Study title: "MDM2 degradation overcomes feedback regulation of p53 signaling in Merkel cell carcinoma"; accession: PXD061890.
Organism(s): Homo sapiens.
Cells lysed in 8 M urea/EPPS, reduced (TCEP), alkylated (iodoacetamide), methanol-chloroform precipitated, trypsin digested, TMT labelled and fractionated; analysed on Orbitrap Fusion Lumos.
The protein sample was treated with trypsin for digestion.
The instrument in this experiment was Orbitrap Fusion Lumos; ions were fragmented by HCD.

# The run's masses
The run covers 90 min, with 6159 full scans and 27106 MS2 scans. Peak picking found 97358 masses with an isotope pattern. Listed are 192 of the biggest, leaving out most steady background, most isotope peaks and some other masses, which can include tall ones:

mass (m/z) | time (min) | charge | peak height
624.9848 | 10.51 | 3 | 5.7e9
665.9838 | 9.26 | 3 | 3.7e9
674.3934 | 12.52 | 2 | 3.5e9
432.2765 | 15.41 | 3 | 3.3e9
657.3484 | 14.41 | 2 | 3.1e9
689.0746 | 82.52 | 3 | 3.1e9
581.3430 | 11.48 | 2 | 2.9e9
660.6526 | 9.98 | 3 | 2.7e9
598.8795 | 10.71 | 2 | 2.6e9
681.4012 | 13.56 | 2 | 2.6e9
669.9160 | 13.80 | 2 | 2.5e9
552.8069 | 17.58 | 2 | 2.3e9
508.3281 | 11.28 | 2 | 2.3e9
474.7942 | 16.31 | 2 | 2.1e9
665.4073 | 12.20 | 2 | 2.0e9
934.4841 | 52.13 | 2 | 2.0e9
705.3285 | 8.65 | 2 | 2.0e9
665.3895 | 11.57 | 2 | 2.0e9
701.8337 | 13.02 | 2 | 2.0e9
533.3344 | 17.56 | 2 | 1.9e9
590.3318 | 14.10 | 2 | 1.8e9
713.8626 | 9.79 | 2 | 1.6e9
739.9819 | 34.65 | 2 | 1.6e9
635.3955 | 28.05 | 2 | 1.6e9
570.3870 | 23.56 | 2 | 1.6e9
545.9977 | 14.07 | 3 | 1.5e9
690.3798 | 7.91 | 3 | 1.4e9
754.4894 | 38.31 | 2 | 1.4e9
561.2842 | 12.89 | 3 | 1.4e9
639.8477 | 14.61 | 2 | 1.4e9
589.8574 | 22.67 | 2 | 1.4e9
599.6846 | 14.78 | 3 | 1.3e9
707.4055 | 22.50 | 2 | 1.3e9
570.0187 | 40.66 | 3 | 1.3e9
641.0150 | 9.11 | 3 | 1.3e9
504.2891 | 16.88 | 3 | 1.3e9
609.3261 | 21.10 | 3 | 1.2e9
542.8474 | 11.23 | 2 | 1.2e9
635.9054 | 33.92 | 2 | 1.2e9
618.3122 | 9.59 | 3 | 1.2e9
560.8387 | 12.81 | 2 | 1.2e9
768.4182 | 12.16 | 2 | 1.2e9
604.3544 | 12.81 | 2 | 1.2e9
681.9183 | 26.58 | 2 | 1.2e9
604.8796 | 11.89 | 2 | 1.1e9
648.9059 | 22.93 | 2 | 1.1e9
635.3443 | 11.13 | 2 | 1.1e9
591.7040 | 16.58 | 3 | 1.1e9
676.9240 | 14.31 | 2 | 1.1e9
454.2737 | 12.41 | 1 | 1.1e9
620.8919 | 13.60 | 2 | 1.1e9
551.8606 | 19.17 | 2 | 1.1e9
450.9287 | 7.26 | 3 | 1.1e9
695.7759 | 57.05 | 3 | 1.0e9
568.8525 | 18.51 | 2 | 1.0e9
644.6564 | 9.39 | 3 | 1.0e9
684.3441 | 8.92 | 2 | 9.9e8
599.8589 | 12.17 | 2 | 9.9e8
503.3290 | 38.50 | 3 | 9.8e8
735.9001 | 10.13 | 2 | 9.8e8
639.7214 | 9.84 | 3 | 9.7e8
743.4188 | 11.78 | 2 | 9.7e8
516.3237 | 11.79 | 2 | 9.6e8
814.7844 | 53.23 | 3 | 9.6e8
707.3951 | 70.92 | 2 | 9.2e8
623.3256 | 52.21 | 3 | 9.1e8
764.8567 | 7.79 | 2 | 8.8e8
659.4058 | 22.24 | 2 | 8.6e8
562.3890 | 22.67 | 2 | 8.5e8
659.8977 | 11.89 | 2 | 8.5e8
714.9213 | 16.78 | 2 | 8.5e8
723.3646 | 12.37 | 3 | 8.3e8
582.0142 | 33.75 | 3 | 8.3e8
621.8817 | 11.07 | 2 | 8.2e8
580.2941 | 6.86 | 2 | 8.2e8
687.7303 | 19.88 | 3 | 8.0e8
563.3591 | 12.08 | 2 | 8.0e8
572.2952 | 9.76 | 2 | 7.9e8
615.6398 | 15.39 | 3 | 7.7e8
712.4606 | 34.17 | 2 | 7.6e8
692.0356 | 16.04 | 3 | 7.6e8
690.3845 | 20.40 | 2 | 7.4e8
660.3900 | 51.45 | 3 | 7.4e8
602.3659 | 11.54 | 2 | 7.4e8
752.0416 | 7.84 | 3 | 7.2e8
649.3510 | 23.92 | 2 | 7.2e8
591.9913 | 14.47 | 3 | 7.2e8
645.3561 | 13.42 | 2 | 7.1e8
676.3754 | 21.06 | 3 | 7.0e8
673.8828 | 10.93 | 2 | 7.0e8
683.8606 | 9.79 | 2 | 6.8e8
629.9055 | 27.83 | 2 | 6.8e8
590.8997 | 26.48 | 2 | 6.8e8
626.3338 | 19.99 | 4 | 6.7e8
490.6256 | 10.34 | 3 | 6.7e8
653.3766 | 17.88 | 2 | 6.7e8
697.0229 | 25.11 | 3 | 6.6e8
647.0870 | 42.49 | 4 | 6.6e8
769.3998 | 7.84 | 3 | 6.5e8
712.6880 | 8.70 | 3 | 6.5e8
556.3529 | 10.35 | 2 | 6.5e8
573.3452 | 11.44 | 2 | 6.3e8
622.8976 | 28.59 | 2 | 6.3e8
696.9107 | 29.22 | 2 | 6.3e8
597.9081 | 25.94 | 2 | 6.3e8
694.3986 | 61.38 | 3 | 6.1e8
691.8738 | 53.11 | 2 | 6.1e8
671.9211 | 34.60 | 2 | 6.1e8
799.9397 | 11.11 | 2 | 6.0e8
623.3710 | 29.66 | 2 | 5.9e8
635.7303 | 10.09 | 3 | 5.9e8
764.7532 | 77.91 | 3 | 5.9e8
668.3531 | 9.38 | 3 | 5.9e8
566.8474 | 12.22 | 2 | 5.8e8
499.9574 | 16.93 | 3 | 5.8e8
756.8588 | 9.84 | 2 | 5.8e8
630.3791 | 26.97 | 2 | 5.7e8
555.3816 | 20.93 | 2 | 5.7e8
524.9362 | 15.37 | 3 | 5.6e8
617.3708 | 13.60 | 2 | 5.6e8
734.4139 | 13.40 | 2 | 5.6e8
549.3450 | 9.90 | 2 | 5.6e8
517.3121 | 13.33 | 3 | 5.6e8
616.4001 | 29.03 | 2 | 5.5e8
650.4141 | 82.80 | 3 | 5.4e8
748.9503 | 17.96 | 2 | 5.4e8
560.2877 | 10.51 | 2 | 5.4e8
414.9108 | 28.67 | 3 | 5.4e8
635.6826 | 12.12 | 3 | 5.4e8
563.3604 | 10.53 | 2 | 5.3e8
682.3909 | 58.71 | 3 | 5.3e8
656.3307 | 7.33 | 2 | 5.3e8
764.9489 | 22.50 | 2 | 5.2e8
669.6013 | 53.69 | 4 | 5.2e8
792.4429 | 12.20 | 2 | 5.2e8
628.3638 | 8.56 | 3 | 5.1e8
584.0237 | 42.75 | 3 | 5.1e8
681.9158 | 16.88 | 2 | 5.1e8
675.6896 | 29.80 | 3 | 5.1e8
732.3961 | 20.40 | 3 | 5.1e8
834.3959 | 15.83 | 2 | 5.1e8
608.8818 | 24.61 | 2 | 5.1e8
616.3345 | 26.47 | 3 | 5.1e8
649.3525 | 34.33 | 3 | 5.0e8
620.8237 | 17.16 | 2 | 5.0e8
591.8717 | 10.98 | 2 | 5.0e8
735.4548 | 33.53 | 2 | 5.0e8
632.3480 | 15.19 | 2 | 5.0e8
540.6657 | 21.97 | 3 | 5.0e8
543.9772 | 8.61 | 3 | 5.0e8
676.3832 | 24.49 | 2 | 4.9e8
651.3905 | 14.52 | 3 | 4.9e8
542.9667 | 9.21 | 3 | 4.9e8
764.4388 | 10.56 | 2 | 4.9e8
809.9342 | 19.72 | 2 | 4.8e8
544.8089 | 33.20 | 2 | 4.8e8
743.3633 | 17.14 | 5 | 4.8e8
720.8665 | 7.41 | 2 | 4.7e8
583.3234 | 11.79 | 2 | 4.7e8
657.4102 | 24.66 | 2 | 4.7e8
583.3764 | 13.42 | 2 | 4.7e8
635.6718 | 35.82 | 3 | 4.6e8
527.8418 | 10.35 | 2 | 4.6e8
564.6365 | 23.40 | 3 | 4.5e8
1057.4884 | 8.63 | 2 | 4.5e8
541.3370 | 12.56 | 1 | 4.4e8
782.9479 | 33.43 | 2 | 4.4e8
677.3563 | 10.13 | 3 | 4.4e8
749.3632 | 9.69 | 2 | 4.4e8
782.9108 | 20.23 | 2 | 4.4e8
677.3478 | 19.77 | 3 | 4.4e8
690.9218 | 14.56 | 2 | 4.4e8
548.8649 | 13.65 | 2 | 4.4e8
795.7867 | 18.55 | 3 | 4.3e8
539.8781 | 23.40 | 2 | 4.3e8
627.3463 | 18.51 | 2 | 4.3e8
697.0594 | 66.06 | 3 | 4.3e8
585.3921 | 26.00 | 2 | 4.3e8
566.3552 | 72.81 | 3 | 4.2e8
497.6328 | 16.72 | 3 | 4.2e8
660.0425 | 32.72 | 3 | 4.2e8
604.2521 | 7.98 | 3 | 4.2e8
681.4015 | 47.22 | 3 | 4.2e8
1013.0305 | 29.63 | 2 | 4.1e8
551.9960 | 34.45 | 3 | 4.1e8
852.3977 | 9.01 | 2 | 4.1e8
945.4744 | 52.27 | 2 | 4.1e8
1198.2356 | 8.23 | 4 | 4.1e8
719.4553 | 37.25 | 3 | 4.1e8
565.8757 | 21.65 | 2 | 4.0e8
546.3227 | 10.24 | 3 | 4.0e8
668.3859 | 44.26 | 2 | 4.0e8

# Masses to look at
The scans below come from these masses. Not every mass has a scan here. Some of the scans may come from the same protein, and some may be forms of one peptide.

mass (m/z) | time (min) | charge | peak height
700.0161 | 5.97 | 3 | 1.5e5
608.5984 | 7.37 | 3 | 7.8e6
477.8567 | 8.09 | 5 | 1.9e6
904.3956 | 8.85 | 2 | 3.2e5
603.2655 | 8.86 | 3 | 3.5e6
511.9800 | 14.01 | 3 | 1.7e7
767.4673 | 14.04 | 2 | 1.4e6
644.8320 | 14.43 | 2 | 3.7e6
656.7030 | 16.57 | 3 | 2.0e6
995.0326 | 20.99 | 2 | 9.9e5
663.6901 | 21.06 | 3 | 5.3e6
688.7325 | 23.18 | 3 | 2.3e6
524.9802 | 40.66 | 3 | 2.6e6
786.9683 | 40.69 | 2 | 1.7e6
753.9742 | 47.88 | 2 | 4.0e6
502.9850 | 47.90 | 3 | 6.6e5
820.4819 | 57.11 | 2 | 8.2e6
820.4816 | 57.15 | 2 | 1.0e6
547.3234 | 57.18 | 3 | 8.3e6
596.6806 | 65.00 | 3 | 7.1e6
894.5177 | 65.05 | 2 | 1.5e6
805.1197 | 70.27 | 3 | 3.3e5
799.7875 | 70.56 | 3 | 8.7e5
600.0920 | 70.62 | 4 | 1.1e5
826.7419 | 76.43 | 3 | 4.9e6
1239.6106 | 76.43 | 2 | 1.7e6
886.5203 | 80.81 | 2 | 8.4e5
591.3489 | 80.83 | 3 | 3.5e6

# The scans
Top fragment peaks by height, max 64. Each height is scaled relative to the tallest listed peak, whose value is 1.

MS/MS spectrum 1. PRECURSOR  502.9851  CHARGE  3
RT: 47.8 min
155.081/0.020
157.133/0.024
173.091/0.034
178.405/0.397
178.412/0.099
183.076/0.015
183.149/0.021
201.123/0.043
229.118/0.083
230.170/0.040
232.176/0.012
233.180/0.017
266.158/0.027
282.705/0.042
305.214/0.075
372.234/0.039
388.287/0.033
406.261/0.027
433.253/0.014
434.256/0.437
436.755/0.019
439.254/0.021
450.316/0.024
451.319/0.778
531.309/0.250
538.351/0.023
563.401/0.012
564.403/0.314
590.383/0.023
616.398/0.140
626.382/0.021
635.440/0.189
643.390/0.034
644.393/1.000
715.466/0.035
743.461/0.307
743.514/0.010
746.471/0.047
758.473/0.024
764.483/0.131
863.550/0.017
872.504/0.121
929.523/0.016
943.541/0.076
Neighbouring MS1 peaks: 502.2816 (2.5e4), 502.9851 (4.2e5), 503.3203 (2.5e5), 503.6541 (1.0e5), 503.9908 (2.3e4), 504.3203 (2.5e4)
Sequences that fit:
* (+304.21)-EPLVEALK(+304.21): very high, 99%
Fragment ions: 451.32 -> y1, 564.40 -> y2, 282.71 -> y2 2+, 635.44 -> y3, 764.48 -> y4, 863.55 -> y5, 434.26 -> b1, 531.31 -> b2, 644.39 -> b3, 743.46 -> b4, 872.50 -> b5, 943.54 -> b6, 746.47 -> y4-H2O, 626.38 -> b3-H2O, 406.26 -> a1, 616.40 -> a3, 715.47 -> a4, 201.12 -> int VE-CO, 229.12 -> int VE, 439.25 -> int PLVE, 305.21 -> tag ion

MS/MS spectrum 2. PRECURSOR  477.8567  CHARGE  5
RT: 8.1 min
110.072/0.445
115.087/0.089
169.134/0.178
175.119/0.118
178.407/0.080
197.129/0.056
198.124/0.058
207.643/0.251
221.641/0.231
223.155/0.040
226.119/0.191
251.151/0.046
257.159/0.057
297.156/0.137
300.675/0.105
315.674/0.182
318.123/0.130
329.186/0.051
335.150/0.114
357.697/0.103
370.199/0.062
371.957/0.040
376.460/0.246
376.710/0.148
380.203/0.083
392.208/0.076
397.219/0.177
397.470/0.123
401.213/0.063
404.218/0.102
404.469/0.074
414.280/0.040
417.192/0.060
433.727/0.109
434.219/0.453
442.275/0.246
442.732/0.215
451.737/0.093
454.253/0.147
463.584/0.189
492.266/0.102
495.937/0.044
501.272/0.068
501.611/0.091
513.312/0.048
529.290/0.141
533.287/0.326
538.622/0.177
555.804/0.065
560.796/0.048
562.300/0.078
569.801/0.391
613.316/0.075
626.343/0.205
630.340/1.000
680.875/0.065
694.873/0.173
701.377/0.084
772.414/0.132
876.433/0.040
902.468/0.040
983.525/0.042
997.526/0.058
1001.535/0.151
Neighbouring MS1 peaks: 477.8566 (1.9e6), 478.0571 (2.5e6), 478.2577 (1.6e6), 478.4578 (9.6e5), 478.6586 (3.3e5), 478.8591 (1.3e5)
Sequences that fit:
* (+304.21)-HASGGSTVHIHPQAAPVVC(+57.02)R: very high, 99%
Fragment ions: 175.12 -> y1, 335.15 -> y2, 434.22 -> y3, 533.29 -> y4, 630.34 -> y5, 315.67 -> y5 2+, 701.38 -> y6, 772.41 -> y7, 997.53 -> y9, 442.28 -> b1, 221.64 -> b1 2+, 513.31 -> b2, 257.16 -> b2 2+, 300.68 -> b3 2+, 329.19 -> b4 2+, 357.70 -> b5 2+, 401.21 -> b6 2+, 902.47 -> b7, 451.74 -> b7 2+, 1001.54 -> b8, 501.27 -> b8 2+, 569.80 -> b9 2+, 380.20 -> b9 3+, 626.34 -> b10 2+, 694.87 -> b11 2+, 463.58 -> b11 3+, 495.94 -> b12 3+, 538.62 -> b13 3+, 562.30 -> b14 3+, 318.12 -> y2-NH3, 417.19 -> y3-NH3, 613.32 -> y5-NH3, 392.21 -> b6-H2O 2+, 442.73 -> b7-H2O 2+, 983.53 -> b8-H2O, 492.27 -> b8-H2O 2+, 560.80 -> b9-H2O 2+, 414.28 -> a1, 169.13 -> int PV-CO, 197.13 -> int PV, 198.12 -> int PQ-CO, 223.16 -> int HI-CO, 226.12 -> int PQ, 251.15 -> int HI, 297.16 -> int PQA, 110.07 -> H immonium

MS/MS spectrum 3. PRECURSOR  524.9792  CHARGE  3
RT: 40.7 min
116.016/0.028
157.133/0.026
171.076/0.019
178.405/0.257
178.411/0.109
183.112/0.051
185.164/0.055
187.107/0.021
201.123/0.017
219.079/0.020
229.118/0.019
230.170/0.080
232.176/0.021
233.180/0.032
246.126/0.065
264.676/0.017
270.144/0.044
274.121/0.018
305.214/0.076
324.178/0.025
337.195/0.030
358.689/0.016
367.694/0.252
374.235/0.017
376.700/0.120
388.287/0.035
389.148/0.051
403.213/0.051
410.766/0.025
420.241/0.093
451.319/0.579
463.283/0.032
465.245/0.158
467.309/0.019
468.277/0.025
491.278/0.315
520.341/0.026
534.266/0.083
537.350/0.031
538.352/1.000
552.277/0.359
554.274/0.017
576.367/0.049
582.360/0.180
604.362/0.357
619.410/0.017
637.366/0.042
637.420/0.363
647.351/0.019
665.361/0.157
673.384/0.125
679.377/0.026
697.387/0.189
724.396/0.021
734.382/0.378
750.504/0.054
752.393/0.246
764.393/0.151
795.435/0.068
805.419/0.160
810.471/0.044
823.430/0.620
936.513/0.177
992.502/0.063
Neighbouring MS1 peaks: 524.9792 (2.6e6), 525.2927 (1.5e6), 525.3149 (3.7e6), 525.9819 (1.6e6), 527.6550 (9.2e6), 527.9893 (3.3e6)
Sequences that fit:
* (+304.21)-C(+57.02)SLSALVSK(+304.21): very high, 99%
Fragment ions: 451.32 -> y1, 538.35 -> y2, 637.42 -> y3, 750.50 -> y4, 465.25 -> b1, 552.28 -> b2, 665.36 -> b3, 752.39 -> b4, 823.43 -> b5, 936.51 -> b6, 520.34 -> y2-H2O, 619.41 -> y3-H2O, 534.27 -> b2-H2O, 647.35 -> b3-H2O, 734.38 -> b4-H2O, 805.42 -> b5-H2O, 637.37 -> a3, 724.40 -> a4, 795.44 -> a5, 183.11 -> int SL-H2O, 187.11 -> int VS, 201.12 -> int SL, 305.21 -> tag ion

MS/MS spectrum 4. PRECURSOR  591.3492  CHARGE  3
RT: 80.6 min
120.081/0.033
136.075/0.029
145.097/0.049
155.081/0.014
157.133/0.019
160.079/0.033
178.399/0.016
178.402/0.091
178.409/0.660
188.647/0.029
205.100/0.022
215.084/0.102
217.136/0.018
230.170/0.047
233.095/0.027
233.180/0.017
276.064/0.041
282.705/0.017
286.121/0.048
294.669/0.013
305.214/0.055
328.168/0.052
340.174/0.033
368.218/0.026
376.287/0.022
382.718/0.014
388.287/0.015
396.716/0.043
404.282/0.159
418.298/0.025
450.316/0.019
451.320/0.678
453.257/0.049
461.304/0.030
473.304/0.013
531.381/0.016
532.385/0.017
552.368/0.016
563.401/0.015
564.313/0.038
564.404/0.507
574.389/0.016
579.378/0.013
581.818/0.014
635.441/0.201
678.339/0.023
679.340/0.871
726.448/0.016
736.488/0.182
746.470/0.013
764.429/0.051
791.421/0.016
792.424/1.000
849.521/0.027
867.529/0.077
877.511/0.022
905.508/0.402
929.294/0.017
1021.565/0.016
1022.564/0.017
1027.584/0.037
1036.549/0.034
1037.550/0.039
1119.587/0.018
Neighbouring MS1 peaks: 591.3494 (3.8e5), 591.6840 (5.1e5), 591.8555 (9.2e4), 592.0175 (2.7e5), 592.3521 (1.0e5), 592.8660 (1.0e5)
Sequences that fit:
* (+304.21)-VC(+57.02)DLIMTAIK(+304.21): very high, 99%
Fragment ions: 451.32 -> y1, 564.40 -> y2, 282.71 -> y2 2+, 635.44 -> y3, 736.49 -> y4, 867.53 -> y5, 404.28 -> b1, 564.31 -> b2, 679.34 -> b3, 792.42 -> b4, 905.51 -> b5, 1036.55 -> b6, 849.52 -> y5-H2O, 1119.59 -> b7-H2O, 376.29 -> a1, 764.43 -> a4, 877.51 -> a5, 205.10 -> int MT-CO, 215.08 -> int MT-H2O, 233.10 -> int MT, 276.06 -> int C(+57.02)D, 305.21 -> tag ion, 1037.55 -> b6 isotope

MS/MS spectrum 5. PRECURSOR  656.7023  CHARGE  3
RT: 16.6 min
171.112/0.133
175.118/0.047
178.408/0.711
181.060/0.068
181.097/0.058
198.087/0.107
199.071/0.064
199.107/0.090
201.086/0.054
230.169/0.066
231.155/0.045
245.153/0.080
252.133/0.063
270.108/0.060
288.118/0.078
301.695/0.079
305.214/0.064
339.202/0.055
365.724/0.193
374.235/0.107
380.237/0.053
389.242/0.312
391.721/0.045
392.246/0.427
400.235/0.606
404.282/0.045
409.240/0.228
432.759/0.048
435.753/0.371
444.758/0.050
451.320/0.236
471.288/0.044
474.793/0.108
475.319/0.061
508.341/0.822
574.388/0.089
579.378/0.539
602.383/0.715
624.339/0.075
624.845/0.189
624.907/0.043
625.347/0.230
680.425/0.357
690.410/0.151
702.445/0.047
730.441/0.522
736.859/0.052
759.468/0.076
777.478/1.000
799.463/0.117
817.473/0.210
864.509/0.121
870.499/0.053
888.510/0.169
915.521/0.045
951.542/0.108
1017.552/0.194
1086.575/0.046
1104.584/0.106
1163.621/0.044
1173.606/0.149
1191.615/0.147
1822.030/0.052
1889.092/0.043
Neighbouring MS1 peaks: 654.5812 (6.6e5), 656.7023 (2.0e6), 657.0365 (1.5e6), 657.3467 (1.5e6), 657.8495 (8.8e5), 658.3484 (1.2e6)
Sequences that fit:
* (+304.21)-SPLQSAESSPTAGK(+304.21): very high, 99%
Fragment ions: 451.32 -> y1, 508.34 -> y2, 579.38 -> y3, 680.43 -> y4, 777.48 -> y5, 389.24 -> y5 2+, 864.51 -> y6, 432.76 -> y6 2+, 951.54 -> y7, 392.25 -> b1, 602.38 -> b3, 730.44 -> b4, 817.47 -> b5, 888.51 -> b6, 1017.55 -> b7, 1104.58 -> b8, 1191.62 -> b9, 759.47 -> y5-H2O, 380.24 -> y5-H2O 2+, 471.29 -> b2-H2O, 799.46 -> b5-H2O, 870.50 -> b6-H2O, 1086.58 -> b8-H2O, 1173.61 -> b9-H2O, 574.39 -> a3, 702.45 -> a4, 1163.62 -> a9, 171.11 -> int PT-CO, 181.10 -> int PT-H2O, 199.11 -> int PT, 201.09 -> int AE, 270.11 -> int SAE-H2O, 288.12 -> int SAE, 339.20 -> int PLQ, 305.21 -> tag ion

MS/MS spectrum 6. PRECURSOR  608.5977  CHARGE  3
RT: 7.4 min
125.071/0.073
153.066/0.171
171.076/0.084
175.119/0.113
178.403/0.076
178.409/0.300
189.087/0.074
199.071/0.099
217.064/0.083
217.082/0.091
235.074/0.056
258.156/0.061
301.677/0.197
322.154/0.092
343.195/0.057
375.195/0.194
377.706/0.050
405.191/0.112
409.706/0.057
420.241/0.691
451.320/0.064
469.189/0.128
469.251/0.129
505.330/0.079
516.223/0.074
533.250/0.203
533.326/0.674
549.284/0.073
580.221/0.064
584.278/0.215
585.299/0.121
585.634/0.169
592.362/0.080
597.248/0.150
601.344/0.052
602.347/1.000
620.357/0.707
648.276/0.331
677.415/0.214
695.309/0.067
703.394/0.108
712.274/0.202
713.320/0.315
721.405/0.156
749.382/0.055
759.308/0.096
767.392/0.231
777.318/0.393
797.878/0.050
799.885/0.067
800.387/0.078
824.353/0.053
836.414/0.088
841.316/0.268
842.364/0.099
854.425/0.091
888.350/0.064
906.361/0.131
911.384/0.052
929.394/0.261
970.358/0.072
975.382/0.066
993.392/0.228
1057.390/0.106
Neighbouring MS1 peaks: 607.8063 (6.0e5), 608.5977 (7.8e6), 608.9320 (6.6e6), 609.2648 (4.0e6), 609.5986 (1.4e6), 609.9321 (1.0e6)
Sequences that fit:
* (+304.21)-DLSM(+15.99)SEEDQMM(+31.99)R: low, 55%
* (+304.21)-DLSM(+15.99)SEEDQM(+31.99)MR: very low, 35%
Fragment ions for the leading candidate: 175.12 -> y1, 469.19 -> y3, 597.25 -> y4, 712.27 -> y5, 841.32 -> y6, 970.36 -> y7, 1057.39 -> y8, 420.24 -> b1, 533.33 -> b2, 620.36 -> b3, 767.39 -> b4, 854.43 -> b5, 580.22 -> y4-NH3, 602.35 -> b3-H2O, 703.39 -> b4-CH4SO, 749.38 -> b4-H2O, 836.41 -> b5-H2O, 505.33 -> a2, 592.36 -> a3, 189.09 -> int SE-CO, 199.07 -> int SE-H2O, 217.06 -> int SM(+15.99)-H2O, 217.08 -> int SE, 235.07 -> int SM(+15.99)

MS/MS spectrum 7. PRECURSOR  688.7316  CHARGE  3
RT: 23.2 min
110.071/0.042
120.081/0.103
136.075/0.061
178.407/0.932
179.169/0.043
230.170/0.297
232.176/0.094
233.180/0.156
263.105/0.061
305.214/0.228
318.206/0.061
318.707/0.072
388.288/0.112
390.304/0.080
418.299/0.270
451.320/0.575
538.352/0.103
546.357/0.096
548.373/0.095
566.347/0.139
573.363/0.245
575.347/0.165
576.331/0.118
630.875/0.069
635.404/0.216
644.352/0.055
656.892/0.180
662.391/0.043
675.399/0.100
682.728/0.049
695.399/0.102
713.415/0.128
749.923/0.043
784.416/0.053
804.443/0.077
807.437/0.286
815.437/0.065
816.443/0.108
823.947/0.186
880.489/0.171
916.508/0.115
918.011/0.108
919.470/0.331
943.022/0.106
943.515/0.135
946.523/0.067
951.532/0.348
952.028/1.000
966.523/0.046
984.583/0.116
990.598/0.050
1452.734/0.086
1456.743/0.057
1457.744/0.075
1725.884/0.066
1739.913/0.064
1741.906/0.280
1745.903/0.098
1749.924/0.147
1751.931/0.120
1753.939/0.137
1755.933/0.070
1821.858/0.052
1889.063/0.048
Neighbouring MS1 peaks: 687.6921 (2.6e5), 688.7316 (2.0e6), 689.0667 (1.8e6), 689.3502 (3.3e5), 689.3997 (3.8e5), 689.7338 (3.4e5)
Sequences that fit:
* (+304.21)-LQEEDK(+304.21)FDK(+304.21): very high, 99%
Fragment ions: 451.32 -> y1, 566.35 -> y2, 713.42 -> y3, 573.36 -> y4 2+, 630.88 -> y5 2+, 695.40 -> y6 2+, 823.95 -> y8 2+, 418.30 -> b1, 546.36 -> b2, 675.40 -> b3, 804.44 -> b4, 919.47 -> b5, 749.92 -> b7 2+, 807.44 -> b8 2+, 815.44 -> y8-NH3 2+, 390.30 -> a1, 682.73 -> prec-H2O 3+, 120.08 -> F immonium, 305.21 -> tag ion

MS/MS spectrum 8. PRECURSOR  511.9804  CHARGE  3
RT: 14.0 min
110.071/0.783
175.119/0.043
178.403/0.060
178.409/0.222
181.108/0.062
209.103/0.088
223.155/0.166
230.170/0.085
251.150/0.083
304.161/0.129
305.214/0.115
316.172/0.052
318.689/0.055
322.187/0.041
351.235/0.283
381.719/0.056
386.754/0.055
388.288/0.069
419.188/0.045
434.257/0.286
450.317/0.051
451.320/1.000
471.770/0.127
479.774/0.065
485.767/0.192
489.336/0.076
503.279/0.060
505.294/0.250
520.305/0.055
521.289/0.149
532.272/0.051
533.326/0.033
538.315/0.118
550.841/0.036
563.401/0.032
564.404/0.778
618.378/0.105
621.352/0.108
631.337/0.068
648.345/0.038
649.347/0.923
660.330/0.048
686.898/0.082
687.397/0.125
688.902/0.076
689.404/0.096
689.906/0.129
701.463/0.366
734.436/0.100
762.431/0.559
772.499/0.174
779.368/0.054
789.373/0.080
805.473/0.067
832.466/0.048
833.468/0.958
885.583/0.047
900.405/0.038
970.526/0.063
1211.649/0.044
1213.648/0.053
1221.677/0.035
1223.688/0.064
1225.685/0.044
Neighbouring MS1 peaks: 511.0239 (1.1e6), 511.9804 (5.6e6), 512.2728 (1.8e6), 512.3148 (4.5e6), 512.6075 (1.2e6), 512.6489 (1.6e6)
Sequences that fit:
* (+304.21)-ESQLAHIK(+304.21): very high, 99%
Fragment ions: 451.32 -> y1, 564.40 -> y2, 701.46 -> y3, 351.24 -> y3 2+, 772.50 -> y4, 386.75 -> y4 2+, 885.58 -> y5, 550.84 -> y7 2+, 434.26 -> b1, 521.29 -> b2, 649.35 -> b3, 762.43 -> b4, 833.47 -> b5, 970.53 -> b6, 485.77 -> b6 2+, 503.28 -> b2-H2O, 631.34 -> b3-H2O, 621.35 -> a3, 734.44 -> a4, 805.47 -> a5, 181.11 -> int AH-CO, 209.10 -> int AH, 223.16 -> int HI-CO, 251.15 -> int HI, 322.19 -> int LAH, 110.07 -> H immonium, 305.21 -> tag ion

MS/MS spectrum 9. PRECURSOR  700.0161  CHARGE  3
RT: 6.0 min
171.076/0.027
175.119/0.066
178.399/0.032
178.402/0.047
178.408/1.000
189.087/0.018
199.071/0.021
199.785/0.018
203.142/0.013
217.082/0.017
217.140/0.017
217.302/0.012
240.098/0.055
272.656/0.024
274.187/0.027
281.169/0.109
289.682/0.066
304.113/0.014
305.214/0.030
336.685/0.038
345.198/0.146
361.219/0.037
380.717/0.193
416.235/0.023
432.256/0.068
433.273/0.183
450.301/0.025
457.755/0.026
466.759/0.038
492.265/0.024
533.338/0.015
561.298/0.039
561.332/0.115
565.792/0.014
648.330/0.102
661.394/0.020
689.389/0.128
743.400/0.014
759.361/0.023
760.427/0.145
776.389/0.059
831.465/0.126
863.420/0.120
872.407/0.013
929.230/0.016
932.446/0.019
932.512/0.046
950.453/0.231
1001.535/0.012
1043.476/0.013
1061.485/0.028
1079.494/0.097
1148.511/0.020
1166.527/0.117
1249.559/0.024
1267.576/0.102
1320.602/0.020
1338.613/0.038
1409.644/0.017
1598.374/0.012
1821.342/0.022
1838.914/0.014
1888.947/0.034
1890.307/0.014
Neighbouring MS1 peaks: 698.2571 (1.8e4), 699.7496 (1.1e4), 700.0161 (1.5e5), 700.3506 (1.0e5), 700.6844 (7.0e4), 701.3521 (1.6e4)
Sequences that fit:
* (+304.21)-QQQAATSESSQSEASVR: very high, 99%
Fragment ions: 175.12 -> y1, 274.19 -> y2, 361.22 -> y3, 432.26 -> y4, 561.30 -> y5, 648.33 -> y6, 776.39 -> y7, 863.42 -> y8, 950.45 -> y9, 1079.49 -> y10, 1166.53 -> y11, 1267.58 -> y12, 1338.61 -> y13, 1409.64 -> y14, 433.27 -> b1, 561.33 -> b2, 689.39 -> b3, 760.43 -> b4, 831.47 -> b5, 932.51 -> b6, 759.36 -> y7-NH3, 932.45 -> y9-H2O, 1061.49 -> y10-H2O, 1148.51 -> y11-H2O, 1249.56 -> y12-H2O, 1320.60 -> y13-H2O, 743.40 -> b4-NH3, 1001.54 -> b7-H2O, 533.34 -> a2, 661.39 -> a3, 171.08 -> int TS-H2O, 189.09 -> int TS, 199.07 -> int SE-H2O, 217.08 -> int SE, 304.11 -> int SES, 305.21 -> tag ion

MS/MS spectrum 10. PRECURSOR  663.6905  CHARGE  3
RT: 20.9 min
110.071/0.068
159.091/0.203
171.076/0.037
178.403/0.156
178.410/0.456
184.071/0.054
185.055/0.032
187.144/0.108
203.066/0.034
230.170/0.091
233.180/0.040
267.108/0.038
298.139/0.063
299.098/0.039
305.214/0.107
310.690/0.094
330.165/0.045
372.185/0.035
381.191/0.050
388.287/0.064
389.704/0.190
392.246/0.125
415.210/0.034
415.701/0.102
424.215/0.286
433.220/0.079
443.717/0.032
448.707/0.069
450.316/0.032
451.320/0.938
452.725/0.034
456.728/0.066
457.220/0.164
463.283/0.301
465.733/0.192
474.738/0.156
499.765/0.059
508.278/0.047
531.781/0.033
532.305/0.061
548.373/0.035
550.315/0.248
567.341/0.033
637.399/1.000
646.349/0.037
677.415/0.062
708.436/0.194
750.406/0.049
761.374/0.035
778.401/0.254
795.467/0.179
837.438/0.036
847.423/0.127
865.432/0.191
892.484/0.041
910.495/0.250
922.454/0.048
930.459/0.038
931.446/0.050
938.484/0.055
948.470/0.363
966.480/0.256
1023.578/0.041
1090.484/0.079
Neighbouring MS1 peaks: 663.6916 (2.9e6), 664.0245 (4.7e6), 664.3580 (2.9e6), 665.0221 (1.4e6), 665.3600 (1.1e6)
Sequences that fit:
* (+304.21)-SASNNSTIDSAWK(+304.21): very high, 99%
Fragment ions: 451.32 -> y1, 637.40 -> y2, 708.44 -> y3, 795.47 -> y4, 910.50 -> y5, 1023.58 -> y6, 392.25 -> b1, 463.28 -> b2, 550.32 -> b3, 778.40 -> b5, 865.43 -> b6, 966.48 -> b7, 310.69 -> y2-NH3 2+, 892.48 -> y5-H2O, 532.31 -> b3-H2O, 646.35 -> b4-H2O, 761.37 -> b5-NH3, 847.42 -> b6-H2O, 948.47 -> b7-H2O, 750.41 -> a5, 837.44 -> a6, 938.48 -> a7, 185.06 -> int DS-H2O, 203.07 -> int DS, 330.17 -> int TID, 159.09 -> W immonium, 305.21 -> tag ion

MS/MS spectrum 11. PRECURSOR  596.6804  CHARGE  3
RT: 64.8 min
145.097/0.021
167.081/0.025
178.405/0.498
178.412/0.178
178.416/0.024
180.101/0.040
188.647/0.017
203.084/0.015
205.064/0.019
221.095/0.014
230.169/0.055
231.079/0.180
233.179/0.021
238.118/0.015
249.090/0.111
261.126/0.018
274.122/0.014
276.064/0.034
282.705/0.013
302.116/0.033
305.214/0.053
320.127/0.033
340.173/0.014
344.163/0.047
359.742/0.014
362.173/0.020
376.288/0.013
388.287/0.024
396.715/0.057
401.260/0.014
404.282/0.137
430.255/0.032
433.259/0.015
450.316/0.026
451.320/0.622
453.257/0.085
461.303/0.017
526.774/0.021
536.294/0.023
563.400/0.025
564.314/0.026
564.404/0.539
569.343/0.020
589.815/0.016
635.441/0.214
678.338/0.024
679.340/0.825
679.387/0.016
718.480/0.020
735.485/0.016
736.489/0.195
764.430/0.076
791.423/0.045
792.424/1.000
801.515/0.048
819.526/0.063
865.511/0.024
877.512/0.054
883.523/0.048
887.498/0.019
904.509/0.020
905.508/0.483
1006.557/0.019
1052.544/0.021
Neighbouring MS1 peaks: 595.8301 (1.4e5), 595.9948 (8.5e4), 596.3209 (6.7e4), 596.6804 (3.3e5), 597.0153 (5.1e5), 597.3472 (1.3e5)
Relative to scan 4, the neutral mass is about 15.99 Da heavier. The peaks in common include that scan's b3, b4, b5, y1, y2, y2 2+, y3 and y4. Moved by the same mass: that scan's b6 to 1052.54, y5 to 883.52.
Sequences that fit:
* (+304.21)-VC(+57.02)DLIM(+15.99)TAIK(+304.21): very high, 99%
Fragment ions: 451.32 -> y1, 564.40 -> y2, 282.71 -> y2 2+, 635.44 -> y3, 736.49 -> y4, 883.52 -> y5, 404.28 -> b1, 564.31 -> b2, 679.34 -> b3, 792.42 -> b4, 905.51 -> b5, 1052.54 -> b6, 718.48 -> y4-H2O, 359.74 -> y4-H2O 2+, 819.53 -> y5-CH4SO, 865.51 -> y5-H2O, 433.26 -> y5-H2O 2+, 887.50 -> b5-H2O, 376.29 -> a1, 764.43 -> a4, 877.51 -> a5, 221.10 -> int M(+15.99)T-CO, 231.08 -> int M(+15.99)T-H2O, 249.09 -> int M(+15.99)T, 261.13 -> int IM(+15.99), 276.06 -> int C(+57.02)D, 302.12 -> int M(+15.99)TA-H2O, 320.13 -> int M(+15.99)TA, 344.16 -> int IM(+15.99)T-H2O, 362.17 -> int IM(+15.99)T, 305.21 -> tag ion

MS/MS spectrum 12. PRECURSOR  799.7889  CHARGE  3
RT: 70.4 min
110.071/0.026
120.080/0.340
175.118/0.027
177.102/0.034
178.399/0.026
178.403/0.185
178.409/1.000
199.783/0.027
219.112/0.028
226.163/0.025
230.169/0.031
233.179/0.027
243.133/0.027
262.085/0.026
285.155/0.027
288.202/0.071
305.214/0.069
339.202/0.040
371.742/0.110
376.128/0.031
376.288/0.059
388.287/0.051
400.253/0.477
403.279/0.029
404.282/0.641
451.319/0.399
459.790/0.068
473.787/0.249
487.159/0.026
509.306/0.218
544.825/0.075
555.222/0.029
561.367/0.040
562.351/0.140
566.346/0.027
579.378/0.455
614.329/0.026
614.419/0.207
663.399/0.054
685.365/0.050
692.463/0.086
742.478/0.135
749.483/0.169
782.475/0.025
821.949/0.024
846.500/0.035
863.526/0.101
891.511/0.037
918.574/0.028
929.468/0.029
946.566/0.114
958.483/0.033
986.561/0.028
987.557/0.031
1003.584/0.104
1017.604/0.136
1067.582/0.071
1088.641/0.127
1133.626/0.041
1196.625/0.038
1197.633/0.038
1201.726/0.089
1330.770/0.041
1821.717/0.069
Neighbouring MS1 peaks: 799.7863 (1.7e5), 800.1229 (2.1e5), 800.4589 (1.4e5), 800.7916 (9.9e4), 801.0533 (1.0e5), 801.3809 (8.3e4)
Sequences that fit:
* (+304.21)-VPLQGFAALEGM(+15.99)NGIQK(+304.21): very high, 99%
Fragment ions: 451.32 -> y1, 226.16 -> y1 2+, 579.38 -> y2, 692.46 -> y3, 749.48 -> y4, 863.53 -> y5, 1067.58 -> y7, 1196.63 -> y8, 404.28 -> b1, 614.42 -> b3, 742.48 -> b4, 946.57 -> b6, 1017.60 -> b7, 1088.64 -> b8, 1201.73 -> b9, 1330.77 -> b10, 561.37 -> y2-H2O, 562.35 -> y2-NH3, 846.50 -> y5-NH3, 1003.58 -> y7-CH4SO, 782.48 -> b5-NH3, 376.29 -> a1, 918.57 -> a6, 219.11 -> int FA, 243.13 -> int LE, 262.09 -> int M(+15.99)N, 285.16 -> int NGI, 339.20 -> int PLQ, 376.13 -> int GM(+15.99)NG, 614.33 -> int PLQGFA, 120.08 -> F immonium, 305.21 -> tag ion, 1197.63 -> y8 isotope

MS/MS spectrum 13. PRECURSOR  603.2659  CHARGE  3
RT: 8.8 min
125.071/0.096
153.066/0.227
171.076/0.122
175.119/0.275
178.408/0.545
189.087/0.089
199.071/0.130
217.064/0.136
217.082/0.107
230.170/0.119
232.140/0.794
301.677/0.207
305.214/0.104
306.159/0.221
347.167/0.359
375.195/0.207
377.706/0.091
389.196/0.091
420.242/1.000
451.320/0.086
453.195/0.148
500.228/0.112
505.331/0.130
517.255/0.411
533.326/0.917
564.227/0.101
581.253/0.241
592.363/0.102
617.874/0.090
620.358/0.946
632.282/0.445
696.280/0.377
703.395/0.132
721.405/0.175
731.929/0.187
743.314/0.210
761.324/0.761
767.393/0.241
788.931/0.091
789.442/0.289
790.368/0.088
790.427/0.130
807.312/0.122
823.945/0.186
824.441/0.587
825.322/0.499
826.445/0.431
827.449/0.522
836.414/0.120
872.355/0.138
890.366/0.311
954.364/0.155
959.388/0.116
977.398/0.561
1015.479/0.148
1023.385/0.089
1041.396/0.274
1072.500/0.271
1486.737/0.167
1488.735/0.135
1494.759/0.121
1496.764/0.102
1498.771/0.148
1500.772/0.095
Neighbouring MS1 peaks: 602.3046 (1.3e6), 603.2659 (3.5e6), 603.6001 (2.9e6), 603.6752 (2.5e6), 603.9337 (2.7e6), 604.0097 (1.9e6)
Sequences that fit:
* (+304.21)-DLSM(+15.99)SEEDQM(+15.99)MR: high, 85%
* (+304.21)-DLSM(+15.99)SEEDQMM(+15.99)R: very low, 15%
Fragment ions for the leading candidate: 175.12 -> y1, 306.16 -> y2, 453.20 -> y3, 581.25 -> y4, 696.28 -> y5, 825.32 -> y6, 954.36 -> y7, 1041.40 -> y8, 420.24 -> b1, 533.33 -> b2, 620.36 -> b3, 767.39 -> b4, 389.20 -> y3-CH4SO, 517.26 -> y4-CH4SO, 564.23 -> y4-NH3, 632.28 -> y5-CH4SO, 761.32 -> y6-CH4SO, 807.31 -> y6-H2O, 890.37 -> y7-CH4SO, 977.40 -> y8-CH4SO, 1023.39 -> y8-H2O, 703.40 -> b4-CH4SO, 790.43 -> b5-CH4SO, 836.41 -> b5-H2O, 505.33 -> a2, 592.36 -> a3, 305.21 -> tag ion

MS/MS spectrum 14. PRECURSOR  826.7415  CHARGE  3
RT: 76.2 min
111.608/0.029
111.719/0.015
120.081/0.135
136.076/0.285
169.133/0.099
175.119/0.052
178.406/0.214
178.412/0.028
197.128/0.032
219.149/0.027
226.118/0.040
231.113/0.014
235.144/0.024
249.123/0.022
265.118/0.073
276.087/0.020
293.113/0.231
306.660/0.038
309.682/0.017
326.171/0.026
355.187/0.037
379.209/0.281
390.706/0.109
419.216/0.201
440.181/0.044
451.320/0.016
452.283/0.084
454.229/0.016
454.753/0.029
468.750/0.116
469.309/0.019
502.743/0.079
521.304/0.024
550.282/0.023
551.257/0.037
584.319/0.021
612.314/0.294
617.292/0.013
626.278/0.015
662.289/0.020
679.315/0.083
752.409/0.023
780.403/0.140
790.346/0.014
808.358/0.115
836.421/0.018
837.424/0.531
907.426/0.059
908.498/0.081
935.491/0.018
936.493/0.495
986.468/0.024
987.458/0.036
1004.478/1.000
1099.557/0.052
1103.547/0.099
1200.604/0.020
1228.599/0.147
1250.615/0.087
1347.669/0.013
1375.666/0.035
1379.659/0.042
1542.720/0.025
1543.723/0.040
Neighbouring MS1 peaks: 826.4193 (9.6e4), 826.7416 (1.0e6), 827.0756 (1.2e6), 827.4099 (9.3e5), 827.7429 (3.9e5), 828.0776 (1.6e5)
Sequences that fit:
* (+304.21)-FC(+57.02)PAGVYEFVPVEQGDGFR: very high, 99%
Fragment ions: 175.12 -> y1, 379.21 -> y3, 551.26 -> y5, 679.32 -> y6, 808.36 -> y7, 907.43 -> y8, 1004.48 -> y9, 502.74 -> y9 2+, 1103.55 -> y10, 1250.62 -> y11, 1379.66 -> y12, 1542.72 -> y13, 452.28 -> b1, 612.31 -> b2, 780.40 -> b4, 837.42 -> b5, 936.49 -> b6, 1099.56 -> b7, 1228.60 -> b8, 1375.67 -> b9, 662.29 -> y6-NH3, 790.35 -> y7-H2O, 986.47 -> y9-H2O, 987.46 -> y9-NH3, 617.29 -> y11-NH3 2+, 584.32 -> a2, 752.41 -> a4, 908.50 -> a6, 1200.60 -> a8, 1347.67 -> a9, 169.13 -> int VP-CO, 197.13 -> int VP, 226.12 -> int PAG, 265.12 -> int YE-CO, 293.11 -> int YE, 326.17 -> int PVE, 440.18 -> int YEF, 454.23 -> int PVEQ, 626.28 -> int PVEQGD, 120.08 -> F immonium, 136.08 -> Y immonium, 1543.72 -> y13 isotope

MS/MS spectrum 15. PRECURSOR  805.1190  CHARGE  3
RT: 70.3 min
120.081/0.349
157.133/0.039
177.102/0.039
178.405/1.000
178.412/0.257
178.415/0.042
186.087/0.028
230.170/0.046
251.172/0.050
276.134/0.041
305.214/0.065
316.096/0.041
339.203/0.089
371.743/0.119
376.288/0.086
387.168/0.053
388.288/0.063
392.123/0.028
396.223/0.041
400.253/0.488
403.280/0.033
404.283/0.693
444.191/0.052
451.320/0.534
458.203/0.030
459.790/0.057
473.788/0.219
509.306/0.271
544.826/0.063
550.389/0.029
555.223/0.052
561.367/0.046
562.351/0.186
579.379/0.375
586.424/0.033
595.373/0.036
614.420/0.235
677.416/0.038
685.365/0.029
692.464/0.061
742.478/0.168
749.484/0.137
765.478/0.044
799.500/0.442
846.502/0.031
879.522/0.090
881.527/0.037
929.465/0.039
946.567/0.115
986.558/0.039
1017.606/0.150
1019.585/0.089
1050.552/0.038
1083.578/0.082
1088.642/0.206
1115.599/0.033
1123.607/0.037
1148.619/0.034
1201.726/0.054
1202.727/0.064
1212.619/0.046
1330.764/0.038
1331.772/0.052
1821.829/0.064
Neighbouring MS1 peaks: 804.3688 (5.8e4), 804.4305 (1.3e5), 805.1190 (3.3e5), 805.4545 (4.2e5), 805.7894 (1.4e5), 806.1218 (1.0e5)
Against scan 12, the neutral mass is about 15.99 Da heavier. The peaks in common include scan 12's b7, b8, b9, b10, y1, y2, y3 and y4. Moved by the same mass: that scan's y7 to 1083.58, y8 to 1212.62.
Sequences that fit:
* (+304.21)-VPLQGFAALEGM(+31.99)NGIQK(+304.21): high, 90%
Fragment ions: 451.32 -> y1, 579.38 -> y2, 692.46 -> y3, 749.48 -> y4, 1083.58 -> y7, 1212.62 -> y8, 404.28 -> b1, 614.42 -> b3, 742.48 -> b4, 799.50 -> b5, 946.57 -> b6, 1017.61 -> b7, 1088.64 -> b8, 1201.73 -> b9, 1330.76 -> b10, 561.37 -> y2-H2O, 562.35 -> y2-NH3, 846.50 -> y5-NH3, 376.29 -> a1, 586.42 -> a3, 186.09 -> int QG, 276.13 -> int GFA, 339.20 -> int PLQ, 392.12 -> int GM(+31.99)NG, 396.22 -> int PLQG, 120.08 -> F immonium, 305.21 -> tag ion, 1202.73 -> b9 isotope, 1331.77 -> b10 isotope

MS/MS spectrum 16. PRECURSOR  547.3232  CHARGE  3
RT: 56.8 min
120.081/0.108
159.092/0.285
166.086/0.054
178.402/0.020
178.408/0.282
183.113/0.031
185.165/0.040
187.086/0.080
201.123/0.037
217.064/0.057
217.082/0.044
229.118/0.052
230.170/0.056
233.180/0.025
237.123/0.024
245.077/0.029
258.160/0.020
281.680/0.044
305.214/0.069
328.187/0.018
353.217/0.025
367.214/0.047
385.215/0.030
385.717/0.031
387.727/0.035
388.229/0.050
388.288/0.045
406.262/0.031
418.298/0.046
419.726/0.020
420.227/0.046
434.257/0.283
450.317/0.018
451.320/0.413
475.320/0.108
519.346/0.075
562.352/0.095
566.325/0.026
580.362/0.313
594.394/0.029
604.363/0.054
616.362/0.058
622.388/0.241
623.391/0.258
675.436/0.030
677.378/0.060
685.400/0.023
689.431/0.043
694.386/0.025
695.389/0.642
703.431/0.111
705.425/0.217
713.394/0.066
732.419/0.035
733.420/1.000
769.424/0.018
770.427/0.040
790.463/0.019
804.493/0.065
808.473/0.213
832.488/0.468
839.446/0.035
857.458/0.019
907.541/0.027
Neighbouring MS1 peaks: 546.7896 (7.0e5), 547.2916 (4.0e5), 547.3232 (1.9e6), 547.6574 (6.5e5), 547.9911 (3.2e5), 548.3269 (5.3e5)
Sequences that fit:
* (+304.21)-ELWVIDEK(+304.21): very high, 99%
Fragment ions: 451.32 -> y1, 580.36 -> y2, 695.39 -> y3, 808.47 -> y4, 907.54 -> y5, 434.26 -> b1, 733.42 -> b3, 832.49 -> b4, 562.35 -> y2-H2O, 281.68 -> y2-H2O 2+, 677.38 -> y3-H2O, 790.46 -> y4-H2O, 406.26 -> a1, 519.35 -> a2, 705.43 -> a3, 804.49 -> a4, 201.12 -> int ID-CO, 217.08 -> int DE-CO, 229.12 -> int ID, 245.08 -> int DE, 328.19 -> int VID, 159.09 -> W immonium, 305.21 -> tag ion

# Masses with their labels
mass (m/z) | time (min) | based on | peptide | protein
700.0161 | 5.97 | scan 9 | (+304.21)-QQQAATSESSQSEASVR | HUWE1
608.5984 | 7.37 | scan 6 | (+304.21)-DLSM(+15.99)SEEDQMM(+31.99)R (site uncertain) | HUWE1
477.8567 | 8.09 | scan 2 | (+304.21)-HASGGSTVHIHPQAAPVVC(+57.02)R | HUWE1
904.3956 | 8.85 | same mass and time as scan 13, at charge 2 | (+304.21)-DLSM(+15.99)SEEDQM(+15.99)MR (site uncertain) | HUWE1
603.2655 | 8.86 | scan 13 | (+304.21)-DLSM(+15.99)SEEDQM(+15.99)MR (site uncertain) | HUWE1
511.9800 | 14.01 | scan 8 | (+304.21)-ESQLAHIK(+304.21) | HUWE1
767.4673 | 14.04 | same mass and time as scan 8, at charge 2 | (+304.21)-ESQLAHIK(+304.21) | HUWE1
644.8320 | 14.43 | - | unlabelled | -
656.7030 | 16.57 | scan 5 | (+304.21)-SPLQSAESSPTAGK(+304.21) | TEX2
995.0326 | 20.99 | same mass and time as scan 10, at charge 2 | (+304.21)-SASNNSTIDSAWK(+304.21) | HUWE1
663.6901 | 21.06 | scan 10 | (+304.21)-SASNNSTIDSAWK(+304.21) | HUWE1
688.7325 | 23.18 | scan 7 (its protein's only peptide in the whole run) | (+304.21)-LQEEDK(+304.21)FDK(+304.21) | DDX10 (rests on one peptide)
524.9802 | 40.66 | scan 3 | (+304.21)-C(+57.02)SLSALVSK(+304.21) | TEX2
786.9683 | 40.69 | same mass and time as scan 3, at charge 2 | (+304.21)-C(+57.02)SLSALVSK(+304.21) | TEX2
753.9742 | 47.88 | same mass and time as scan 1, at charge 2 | (+304.21)-EPLVEALK(+304.21) | TEX2
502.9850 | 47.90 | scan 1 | (+304.21)-EPLVEALK(+304.21) | TEX2
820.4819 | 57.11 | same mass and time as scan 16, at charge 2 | (+304.21)-ELWVIDEK(+304.21) | ETFDH
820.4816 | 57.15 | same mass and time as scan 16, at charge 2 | (+304.21)-ELWVIDEK(+304.21) | ETFDH
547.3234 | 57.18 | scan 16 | (+304.21)-ELWVIDEK(+304.21) | ETFDH
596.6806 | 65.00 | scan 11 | (+304.21)-VC(+57.02)DLIM(+15.99)TAIK(+304.21) | HUWE1
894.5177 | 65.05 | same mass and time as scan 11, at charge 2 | (+304.21)-VC(+57.02)DLIM(+15.99)TAIK(+304.21) | HUWE1
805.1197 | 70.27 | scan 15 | (+304.21)-VPLQGFAALEGM(+31.99)NGIQK(+304.21) | HUWE1
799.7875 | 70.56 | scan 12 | (+304.21)-VPLQGFAALEGM(+15.99)NGIQK(+304.21) | HUWE1
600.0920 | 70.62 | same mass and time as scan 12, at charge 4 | (+304.21)-VPLQGFAALEGM(+15.99)NGIQK(+304.21) | HUWE1
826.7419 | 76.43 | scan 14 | (+304.21)-FC(+57.02)PAGVYEFVPVEQGDGFR | ETFDH
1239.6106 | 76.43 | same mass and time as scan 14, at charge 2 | (+304.21)-FC(+57.02)PAGVYEFVPVEQGDGFR | ETFDH
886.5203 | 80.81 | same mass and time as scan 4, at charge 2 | (+304.21)-VC(+57.02)DLIMTAIK(+304.21) | HUWE1
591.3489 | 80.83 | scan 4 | (+304.21)-VC(+57.02)DLIMTAIK(+304.21) | HUWE1

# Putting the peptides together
- Scans 1, 3 and 5: 3 peptides of Testis-expressed protein 2 (TEX2, Q8IWB9). These scans cover residues 405-413, 794-807 and 920-927 of its 1127 residues.
- Scans 2, 4, 6, 8, 9, 10, 11, 12, 13 and 15: 7 peptides of E3 ubiquitin-protein ligase HUWE1 (HUWE1, Q7Z6Z7). These scans cover residues 1366-1377, 1461-1470, 1631-1643, 3315-3334, 3788-3804, 3905-3912 and 4306-4322 of its 4374 residues.
- Scans 14 and 16: 2 peptides of Electron transfer flavoprotein-ubiquinone oxidoreductase, mitochondrial (ETFDH, Q16134). These scans cover residues 277-284 and 560-578 of its 617 residues.